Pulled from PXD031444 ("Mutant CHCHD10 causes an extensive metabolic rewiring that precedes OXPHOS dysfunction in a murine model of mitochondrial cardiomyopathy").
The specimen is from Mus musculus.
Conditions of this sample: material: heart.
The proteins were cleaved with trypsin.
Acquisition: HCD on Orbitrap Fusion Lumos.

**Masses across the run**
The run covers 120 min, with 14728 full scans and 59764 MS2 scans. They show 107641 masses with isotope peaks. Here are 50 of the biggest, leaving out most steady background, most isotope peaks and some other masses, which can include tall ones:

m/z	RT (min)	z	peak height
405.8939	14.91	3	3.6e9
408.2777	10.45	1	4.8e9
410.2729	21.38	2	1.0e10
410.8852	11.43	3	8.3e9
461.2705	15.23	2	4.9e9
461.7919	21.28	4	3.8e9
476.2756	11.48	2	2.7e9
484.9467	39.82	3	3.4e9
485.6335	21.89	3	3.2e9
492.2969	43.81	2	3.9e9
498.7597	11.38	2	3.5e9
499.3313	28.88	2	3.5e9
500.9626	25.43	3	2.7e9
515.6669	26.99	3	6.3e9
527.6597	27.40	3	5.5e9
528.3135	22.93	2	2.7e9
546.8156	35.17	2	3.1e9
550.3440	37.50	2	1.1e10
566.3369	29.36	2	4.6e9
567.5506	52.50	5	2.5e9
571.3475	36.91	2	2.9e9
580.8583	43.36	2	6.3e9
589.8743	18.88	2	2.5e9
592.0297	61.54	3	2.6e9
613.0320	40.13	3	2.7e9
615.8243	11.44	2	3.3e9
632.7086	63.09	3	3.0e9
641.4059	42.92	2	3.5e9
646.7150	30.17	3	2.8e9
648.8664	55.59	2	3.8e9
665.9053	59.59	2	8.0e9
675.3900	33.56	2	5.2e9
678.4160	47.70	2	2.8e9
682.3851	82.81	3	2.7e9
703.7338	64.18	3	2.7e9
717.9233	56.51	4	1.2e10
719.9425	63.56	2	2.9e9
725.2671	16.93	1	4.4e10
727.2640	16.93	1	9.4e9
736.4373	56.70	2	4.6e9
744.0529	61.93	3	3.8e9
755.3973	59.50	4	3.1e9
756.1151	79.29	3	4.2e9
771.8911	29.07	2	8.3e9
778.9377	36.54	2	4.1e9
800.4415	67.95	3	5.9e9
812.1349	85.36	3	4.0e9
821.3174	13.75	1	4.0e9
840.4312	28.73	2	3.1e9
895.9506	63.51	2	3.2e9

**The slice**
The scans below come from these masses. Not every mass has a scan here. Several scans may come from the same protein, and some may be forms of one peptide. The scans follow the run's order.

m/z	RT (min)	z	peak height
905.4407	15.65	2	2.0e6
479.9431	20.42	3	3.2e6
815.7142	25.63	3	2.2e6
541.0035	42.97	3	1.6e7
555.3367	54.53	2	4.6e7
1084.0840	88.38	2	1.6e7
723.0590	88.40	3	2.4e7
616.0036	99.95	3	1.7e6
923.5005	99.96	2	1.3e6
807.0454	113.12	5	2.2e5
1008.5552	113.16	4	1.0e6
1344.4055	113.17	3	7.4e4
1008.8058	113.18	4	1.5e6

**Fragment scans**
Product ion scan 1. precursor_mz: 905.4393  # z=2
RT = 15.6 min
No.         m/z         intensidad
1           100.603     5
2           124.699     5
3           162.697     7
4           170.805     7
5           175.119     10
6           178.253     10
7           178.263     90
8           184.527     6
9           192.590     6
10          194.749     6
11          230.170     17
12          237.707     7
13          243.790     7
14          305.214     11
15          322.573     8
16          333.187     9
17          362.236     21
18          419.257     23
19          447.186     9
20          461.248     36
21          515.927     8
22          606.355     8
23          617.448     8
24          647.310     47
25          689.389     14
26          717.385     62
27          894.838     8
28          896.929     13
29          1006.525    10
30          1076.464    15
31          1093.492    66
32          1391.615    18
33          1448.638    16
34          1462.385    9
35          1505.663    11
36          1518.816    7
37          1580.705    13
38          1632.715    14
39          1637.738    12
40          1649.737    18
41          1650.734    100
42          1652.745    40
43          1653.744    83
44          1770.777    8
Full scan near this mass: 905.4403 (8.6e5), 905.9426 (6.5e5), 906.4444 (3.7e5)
Top candidate: [TMTpro]-GGP[Oxidation]GQP[Oxidation]GFEGEQGTR
Confidence: 0.70
Other candidates: none in contention
Annotation:
175.12	y1
305.21	tag ion
333.19	y3
362.24	b1
419.26	b2
447.19	P[Oxidation]GFE internal
461.25	y4
647.31	y6
689.39	a5
717.39	b5
896.93	parent-NH3(2+)
1076.46	y10-NH3
1093.49	y10
1391.62	y13
1448.64	y14

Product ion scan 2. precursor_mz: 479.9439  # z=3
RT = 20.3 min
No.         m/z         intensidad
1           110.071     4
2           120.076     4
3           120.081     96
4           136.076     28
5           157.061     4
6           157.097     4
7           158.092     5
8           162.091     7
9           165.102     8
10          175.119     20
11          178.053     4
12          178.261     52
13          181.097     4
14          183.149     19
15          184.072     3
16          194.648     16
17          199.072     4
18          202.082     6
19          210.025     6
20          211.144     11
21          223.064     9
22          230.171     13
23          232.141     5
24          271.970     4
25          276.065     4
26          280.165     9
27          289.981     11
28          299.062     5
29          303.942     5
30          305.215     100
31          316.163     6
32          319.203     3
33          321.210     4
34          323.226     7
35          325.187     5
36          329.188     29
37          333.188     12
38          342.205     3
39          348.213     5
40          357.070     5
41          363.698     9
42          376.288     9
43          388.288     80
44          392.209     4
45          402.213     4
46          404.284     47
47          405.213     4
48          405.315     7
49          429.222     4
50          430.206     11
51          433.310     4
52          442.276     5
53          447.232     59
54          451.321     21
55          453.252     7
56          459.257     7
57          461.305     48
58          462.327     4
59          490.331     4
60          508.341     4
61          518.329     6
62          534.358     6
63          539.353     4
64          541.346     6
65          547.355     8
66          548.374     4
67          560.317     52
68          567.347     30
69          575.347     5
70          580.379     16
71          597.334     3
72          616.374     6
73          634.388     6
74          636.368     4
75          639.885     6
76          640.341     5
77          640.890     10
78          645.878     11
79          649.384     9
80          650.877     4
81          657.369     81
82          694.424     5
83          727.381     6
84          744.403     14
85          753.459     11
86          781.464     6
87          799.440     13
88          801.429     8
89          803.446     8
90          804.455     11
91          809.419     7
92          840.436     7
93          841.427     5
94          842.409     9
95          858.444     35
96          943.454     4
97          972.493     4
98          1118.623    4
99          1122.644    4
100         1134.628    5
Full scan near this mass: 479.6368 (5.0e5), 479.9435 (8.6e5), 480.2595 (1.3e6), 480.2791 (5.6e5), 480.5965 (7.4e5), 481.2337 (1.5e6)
Top candidate: FK[TMTpro]GGSPLNTGR
Confidence: 0.99
Other candidates: none in contention
Annotation:
120.08	immonium F
158.09	y1-NH3
175.12	y1
184.07	GGS-H2O internal
202.08	GGS internal
232.14	y2
305.22	tag ion
316.16	y3-NH3
319.20	b3(2+)
325.19	PLN internal
329.19	y6(2+)
333.19	y3
363.70	y7-H2O(2+)
392.21	y8-H2O(2+)
429.22	y4-H2O
430.21	y4-NH3
447.23	y4
547.36	K[TMTpro]GG internal
560.32	y5
580.38	b2
634.39	K[TMTpro]GGS internal
640.34	y6-NH3
645.88	y10(2+)
657.37	y6
694.42	b4
727.38	y7-NH3
744.40	y7
801.43	y8
840.44	y9-H2O
858.44	y9

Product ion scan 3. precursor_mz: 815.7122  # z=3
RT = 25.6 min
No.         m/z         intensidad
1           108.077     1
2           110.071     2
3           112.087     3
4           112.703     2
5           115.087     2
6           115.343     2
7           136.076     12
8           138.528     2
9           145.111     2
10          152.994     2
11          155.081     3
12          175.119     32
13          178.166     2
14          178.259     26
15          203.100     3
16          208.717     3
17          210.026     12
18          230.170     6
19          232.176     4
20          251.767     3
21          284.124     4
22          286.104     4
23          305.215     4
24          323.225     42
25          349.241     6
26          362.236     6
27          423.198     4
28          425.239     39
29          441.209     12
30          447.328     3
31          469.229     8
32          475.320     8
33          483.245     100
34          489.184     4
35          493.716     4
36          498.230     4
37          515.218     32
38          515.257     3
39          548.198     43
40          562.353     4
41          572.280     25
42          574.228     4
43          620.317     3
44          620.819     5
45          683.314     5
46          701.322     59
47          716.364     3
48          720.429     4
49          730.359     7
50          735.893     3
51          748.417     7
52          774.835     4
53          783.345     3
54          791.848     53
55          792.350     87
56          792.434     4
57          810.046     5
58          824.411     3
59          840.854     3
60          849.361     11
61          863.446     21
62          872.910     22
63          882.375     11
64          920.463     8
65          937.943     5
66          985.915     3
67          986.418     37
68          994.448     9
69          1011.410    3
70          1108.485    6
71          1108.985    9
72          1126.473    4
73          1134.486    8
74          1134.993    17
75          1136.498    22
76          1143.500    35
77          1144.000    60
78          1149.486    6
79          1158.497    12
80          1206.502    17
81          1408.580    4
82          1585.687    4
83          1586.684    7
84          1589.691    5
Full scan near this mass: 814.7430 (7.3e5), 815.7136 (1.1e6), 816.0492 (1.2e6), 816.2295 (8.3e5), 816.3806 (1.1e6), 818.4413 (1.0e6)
Top candidate: [TMTpro]-GISGEDGYRGYP[Oxidation]GDEGGPGER
Confidence: 0.70
Other candidates: none in contention
Annotation:
112.09	immonium R-NH3
136.08	immonium Y
175.12	y1
284.12	PGE internal
286.10	P[Oxidation]GD internal
305.22	tag ion
362.24	b1
441.21	y4-NH3
447.33	a2
475.32	b2
493.72	y10(2+)
498.23	y5-NH3
515.26	y5
562.35	b3
572.28	y6
620.32	b9(2+)
620.82	b9(2+) isotope
683.31	y7-H2O
701.32	y7
730.36	b11(2+)
748.42	b5
791.85	y15(2+)
792.35	y15(2+) isotope
840.85	y16-NH3(2+)
849.36	y16(2+)
863.45	b6
872.91	b14(2+)
920.46	b7
985.92	y19(2+)
986.42	y10
994.45	b17(2+)
1149.49	y11
1206.50	y12

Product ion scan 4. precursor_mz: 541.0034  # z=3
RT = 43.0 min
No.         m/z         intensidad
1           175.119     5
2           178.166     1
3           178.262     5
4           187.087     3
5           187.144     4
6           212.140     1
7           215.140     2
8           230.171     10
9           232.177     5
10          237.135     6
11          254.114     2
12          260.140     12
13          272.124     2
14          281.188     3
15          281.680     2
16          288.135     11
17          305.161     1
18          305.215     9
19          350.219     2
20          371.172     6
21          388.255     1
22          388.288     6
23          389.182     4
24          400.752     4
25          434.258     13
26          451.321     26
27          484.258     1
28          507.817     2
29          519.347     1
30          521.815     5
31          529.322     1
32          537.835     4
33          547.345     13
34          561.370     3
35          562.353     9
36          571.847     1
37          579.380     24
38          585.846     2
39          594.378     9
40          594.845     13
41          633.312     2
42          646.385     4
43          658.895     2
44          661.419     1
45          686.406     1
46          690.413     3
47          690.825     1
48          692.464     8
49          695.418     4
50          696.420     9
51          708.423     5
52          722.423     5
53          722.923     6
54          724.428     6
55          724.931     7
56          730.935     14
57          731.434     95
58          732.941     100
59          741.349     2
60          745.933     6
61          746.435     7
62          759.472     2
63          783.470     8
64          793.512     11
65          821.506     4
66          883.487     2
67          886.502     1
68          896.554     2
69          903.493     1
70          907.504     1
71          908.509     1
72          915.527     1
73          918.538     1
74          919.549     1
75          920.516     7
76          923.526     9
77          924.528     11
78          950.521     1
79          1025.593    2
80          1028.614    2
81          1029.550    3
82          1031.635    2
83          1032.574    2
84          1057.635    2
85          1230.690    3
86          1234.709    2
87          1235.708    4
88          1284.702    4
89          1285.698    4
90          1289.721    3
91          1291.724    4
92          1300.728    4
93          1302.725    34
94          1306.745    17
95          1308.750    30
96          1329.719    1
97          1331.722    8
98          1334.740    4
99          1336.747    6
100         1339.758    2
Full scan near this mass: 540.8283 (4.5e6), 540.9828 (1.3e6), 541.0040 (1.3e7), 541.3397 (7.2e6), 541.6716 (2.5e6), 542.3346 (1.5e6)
Top candidate: [TMTpro]-ELPRLEQK[TMTpro]
Confidence: 0.99
Other candidates: none in contention
Annotation:
281.68	y2-NH3(2+)
305.22	tag ion
400.75	b4(2+)
434.26	b1
451.32	y1
519.35	a2
521.82	b6(2+)
537.84	y6(2+)
547.35	b2
561.37	y2-H2O
562.35	y2-NH3
579.38	y2
585.85	b7(2+)
594.38	y7(2+)
690.41	y3-H2O
708.42	y3
783.47	b4-NH3
821.51	y4
896.55	b5-NH3
1025.59	b6-NH3
1057.64	y6-NH3

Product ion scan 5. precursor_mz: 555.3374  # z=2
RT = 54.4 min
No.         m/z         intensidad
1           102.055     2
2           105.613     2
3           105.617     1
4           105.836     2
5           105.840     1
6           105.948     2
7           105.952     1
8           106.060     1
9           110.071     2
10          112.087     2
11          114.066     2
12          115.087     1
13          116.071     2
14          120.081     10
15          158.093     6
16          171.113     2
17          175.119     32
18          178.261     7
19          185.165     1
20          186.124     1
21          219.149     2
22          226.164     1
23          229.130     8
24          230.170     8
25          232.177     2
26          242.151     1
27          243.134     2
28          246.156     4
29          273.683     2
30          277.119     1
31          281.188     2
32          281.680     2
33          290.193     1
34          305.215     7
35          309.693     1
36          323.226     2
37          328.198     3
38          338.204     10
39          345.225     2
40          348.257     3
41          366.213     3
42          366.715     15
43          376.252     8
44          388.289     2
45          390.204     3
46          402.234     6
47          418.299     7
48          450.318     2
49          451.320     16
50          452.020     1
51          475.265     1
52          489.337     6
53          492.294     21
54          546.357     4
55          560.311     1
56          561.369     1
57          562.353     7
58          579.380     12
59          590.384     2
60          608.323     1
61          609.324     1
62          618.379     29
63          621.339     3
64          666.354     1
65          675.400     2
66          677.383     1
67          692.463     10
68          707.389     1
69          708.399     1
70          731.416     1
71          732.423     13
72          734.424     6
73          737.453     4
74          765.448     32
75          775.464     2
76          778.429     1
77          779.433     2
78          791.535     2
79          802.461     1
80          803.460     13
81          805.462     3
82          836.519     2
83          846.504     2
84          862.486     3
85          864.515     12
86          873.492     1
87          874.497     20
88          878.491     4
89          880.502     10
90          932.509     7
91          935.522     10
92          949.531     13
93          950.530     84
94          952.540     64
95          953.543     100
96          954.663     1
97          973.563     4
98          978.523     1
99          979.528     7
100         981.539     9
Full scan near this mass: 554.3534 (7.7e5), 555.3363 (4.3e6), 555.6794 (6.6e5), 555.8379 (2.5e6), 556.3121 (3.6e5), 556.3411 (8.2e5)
Top candidate: [TMTpro]-ALEFVAR
Confidence: 0.99
Other candidates: none in contention
Annotation:
102.06	immonium E
112.09	immonium R-NH3
120.08	immonium F
158.09	y1-NH3
175.12	y1
229.13	y2-NH3
246.16	y2
305.22	tag ion
328.20	y3-NH3
345.23	y3
348.26	a1
376.25	b1
390.20	LEF internal
475.27	y4-NH3
489.34	b2
492.29	y4
590.38	a3
618.38	b3
621.34	y5
734.42	y6
737.45	a4
765.45	b4
836.52	a5
846.50	b5-H2O
864.52	b5

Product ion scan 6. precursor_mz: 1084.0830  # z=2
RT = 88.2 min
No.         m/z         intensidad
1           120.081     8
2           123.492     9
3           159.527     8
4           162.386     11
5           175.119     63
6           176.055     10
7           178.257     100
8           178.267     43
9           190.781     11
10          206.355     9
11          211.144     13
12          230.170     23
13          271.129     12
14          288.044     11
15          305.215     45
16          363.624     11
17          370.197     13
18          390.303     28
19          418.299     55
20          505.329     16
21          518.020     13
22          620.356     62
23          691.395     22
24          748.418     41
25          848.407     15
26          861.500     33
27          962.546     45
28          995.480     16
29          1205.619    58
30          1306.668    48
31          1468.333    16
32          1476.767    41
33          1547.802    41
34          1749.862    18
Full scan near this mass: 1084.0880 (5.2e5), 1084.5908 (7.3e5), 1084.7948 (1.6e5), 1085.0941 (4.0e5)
Top candidate: [TMTpro]-LSDAGITPLFLTSQEDR
Confidence: 0.99
Other candidates: none in contention
Annotation:
120.08	immonium F
175.12	y1
211.14	PL internal
305.22	tag ion
390.30	a1
418.30	b1
505.33	b2
620.36	b3
691.40	b4
748.42	b5
848.41	y7
861.50	b6
962.55	b7
995.48	y8
1205.62	y10
1306.67	y11
1476.77	y13
1547.80	y14
1749.86	y16

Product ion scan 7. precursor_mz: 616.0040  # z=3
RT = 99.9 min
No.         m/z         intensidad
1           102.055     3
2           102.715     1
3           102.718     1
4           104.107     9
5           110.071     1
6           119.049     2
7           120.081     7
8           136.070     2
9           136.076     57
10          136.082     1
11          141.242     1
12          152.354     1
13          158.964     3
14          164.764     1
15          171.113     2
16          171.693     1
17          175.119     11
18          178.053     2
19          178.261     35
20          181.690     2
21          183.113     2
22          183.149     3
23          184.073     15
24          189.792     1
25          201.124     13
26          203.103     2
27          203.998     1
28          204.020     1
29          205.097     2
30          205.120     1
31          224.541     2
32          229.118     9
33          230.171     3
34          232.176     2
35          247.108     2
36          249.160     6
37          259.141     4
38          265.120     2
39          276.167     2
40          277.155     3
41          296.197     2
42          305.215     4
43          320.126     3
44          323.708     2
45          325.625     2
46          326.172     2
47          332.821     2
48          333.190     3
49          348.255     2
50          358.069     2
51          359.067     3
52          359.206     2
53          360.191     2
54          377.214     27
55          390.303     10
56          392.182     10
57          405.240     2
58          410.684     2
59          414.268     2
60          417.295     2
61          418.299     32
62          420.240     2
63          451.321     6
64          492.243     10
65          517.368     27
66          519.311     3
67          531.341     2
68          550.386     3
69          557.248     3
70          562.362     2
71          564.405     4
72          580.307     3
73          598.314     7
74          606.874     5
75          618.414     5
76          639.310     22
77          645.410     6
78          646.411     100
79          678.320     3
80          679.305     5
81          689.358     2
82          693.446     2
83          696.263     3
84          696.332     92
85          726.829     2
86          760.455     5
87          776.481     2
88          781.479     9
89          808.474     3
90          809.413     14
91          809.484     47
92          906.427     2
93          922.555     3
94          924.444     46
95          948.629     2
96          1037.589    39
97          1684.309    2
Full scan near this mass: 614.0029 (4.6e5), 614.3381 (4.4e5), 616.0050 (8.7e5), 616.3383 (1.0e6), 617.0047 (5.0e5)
Top candidate: [TMTpro]-IVEYLDIGFDTTR
Confidence: 0.99
Other candidates: none in contention
Annotation:
102.06	immonium E
120.08	immonium F
136.08	immonium Y
171.11	IG internal
175.12	y1
201.12	VE-CO internal
203.10	TT internal
205.10	GF internal
229.12	VE internal
249.16	YL-CO internal
259.14	y2-NH3
276.17	y2
277.16	YL internal
305.22	tag ion
320.13	GFD internal
359.21	y3-H2O
360.19	y3-NH3
377.21	y3
390.30	a1
392.18	VEY internal
418.30	b1
492.24	y4
517.37	b2
618.41	a3
639.31	y5
646.41	b3
678.32	y6-H2O
679.31	y6-NH3
696.33	y6
809.41	y7
906.43	y8-H2O
922.56	b5
924.44	y8
1037.59	b6

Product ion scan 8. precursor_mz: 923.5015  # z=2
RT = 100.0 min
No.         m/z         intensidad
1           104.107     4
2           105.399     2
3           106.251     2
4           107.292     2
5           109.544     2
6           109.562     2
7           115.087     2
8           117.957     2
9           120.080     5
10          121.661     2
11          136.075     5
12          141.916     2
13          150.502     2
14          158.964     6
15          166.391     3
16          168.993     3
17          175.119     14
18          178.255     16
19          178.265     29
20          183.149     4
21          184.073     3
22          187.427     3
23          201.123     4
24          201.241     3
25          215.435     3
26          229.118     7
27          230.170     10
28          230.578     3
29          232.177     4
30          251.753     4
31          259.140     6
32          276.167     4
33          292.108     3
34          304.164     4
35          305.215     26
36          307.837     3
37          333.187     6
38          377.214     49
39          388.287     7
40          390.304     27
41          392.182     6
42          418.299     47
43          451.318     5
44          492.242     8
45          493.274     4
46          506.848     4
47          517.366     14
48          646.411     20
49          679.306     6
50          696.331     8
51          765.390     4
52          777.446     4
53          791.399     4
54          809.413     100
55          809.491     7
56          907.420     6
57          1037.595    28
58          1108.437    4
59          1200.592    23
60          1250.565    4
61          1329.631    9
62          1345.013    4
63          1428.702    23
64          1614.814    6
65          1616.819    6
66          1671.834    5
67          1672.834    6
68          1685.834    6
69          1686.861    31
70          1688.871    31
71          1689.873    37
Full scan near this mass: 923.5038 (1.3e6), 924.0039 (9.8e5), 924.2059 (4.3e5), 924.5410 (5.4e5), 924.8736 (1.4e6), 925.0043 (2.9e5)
The same neutral mass as scan 7, in a different charge state and at about the same time. Shared peaks include that scan's b2, b3, y1, y2, y3, y4, y6 and y7.
Top candidate: [TMTpro]-IVEYLDIGFDTTR
Confidence: 0.99
Other candidates: none in contention
Annotation:
120.08	immonium F
136.08	immonium Y
175.12	y1
201.12	VE-CO internal
229.12	VE internal
259.14	y2-NH3
276.17	y2
305.22	tag ion
377.21	y3
390.30	a1
392.18	VEY internal
418.30	b1
492.24	y4
517.37	b2
646.41	b3
679.31	y6-NH3
696.33	y6
791.40	y7-H2O
809.41	y7
907.42	y8-NH3
1200.59	y10
1329.63	y11
1428.70	y12

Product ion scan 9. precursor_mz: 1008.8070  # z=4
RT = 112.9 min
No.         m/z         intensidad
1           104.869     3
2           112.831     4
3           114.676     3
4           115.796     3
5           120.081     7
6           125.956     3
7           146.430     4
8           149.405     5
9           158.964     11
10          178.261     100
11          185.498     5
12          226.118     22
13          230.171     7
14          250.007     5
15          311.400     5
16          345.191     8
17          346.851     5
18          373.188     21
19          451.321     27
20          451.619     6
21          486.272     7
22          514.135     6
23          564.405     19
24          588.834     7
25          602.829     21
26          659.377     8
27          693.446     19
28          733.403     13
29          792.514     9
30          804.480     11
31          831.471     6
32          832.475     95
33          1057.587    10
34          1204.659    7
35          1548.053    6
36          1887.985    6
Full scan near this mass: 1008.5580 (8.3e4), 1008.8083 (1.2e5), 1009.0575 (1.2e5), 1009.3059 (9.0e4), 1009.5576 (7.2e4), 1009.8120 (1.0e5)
Top candidate: [TMTpro]-IEEGVPQFLVLISSGK[TMTpro]SDDEVDDSAVELK[TMTpro] picked at isotope +1
Confidence: 0.90
Other candidates: none in contention
Annotation:
120.08	immonium F
226.12	PQ internal
373.19	PQF internal
451.32	y1
486.27	PQFL internal
564.41	y2
693.45	y3
733.40	b4
792.51	y4
804.48	a5
832.48	b5
1057.59	b7
1204.66	b8

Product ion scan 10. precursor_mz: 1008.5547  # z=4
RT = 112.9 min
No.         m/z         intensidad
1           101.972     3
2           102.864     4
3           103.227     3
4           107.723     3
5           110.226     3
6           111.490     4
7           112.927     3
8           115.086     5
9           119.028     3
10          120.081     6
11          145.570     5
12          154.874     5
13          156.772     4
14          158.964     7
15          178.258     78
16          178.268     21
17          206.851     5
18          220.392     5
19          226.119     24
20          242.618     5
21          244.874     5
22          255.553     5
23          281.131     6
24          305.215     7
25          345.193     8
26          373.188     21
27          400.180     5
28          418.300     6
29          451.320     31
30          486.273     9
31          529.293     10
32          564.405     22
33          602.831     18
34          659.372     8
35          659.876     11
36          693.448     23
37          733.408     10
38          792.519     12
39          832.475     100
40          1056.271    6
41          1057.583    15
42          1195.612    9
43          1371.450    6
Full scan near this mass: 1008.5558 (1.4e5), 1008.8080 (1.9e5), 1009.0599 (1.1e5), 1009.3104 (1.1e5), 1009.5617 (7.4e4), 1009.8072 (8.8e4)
Top candidate: [TMTpro]-IEEGVPQFLVLISSGK[TMTpro]SDDEVDDSAVELK[TMTpro]
Confidence: 0.90
Other candidates: none in contention
Annotation:
120.08	immonium F
226.12	PQ internal
305.22	tag ion
373.19	PQF internal
418.30	b1
451.32	y1
486.27	PQFL internal
564.41	y2
693.45	y3
733.41	b4
792.52	y4
832.48	b5
1057.58	b7

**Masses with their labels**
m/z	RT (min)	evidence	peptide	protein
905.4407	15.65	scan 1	[TMTpro]-GGP[Oxidation]GQP[Oxidation]GFEGEQGTR (uncertain)	Col6a3, if the peptide is right
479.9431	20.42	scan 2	FK[TMTpro]GGSPLNTGR	Col6a3
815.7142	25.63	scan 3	[TMTpro]-GISGEDGYRGYP[Oxidation]GDEGGPGER (uncertain)	Col6a3, if the peptide is right
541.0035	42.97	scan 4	[TMTpro]-ELPRLEQK[TMTpro]	Col6a3
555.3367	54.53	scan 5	[TMTpro]-ALEFVAR	Col6a3
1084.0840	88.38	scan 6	[TMTpro]-LSDAGITPLFLTSQEDR	Col6a3
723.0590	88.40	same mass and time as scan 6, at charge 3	[TMTpro]-LSDAGITPLFLTSQEDR	Col6a3
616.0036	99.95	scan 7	[TMTpro]-IVEYLDIGFDTTR	Col6a3
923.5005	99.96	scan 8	[TMTpro]-IVEYLDIGFDTTR	Col6a3
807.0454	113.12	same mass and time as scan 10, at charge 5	[TMTpro]-IEEGVPQFLVLISSGK[TMTpro]SDDEVDDSAVELK[TMTpro]	Col6a3
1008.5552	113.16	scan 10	[TMTpro]-IEEGVPQFLVLISSGK[TMTpro]SDDEVDDSAVELK[TMTpro]	Col6a3
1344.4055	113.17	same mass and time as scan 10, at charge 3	[TMTpro]-IEEGVPQFLVLISSGK[TMTpro]SDDEVDDSAVELK[TMTpro]	Col6a3
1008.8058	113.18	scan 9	[TMTpro]-IEEGVPQFLVLISSGK[TMTpro]SDDEVDDSAVELK[TMTpro] picked at isotope +1	Col6a3

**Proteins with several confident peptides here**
- Scans 2, 4, 5, 6, 7, 8, 9 and 10: 6 peptides of Collagen alpha-3(VI) chain (Col6a3, E9PWQ3). These scans cover residues 1255-1267, 1329-1357, 1393-1400, 1505-1522 and 2530-2546 of its 3284 residues. Scans 1 and 3 may belong here too.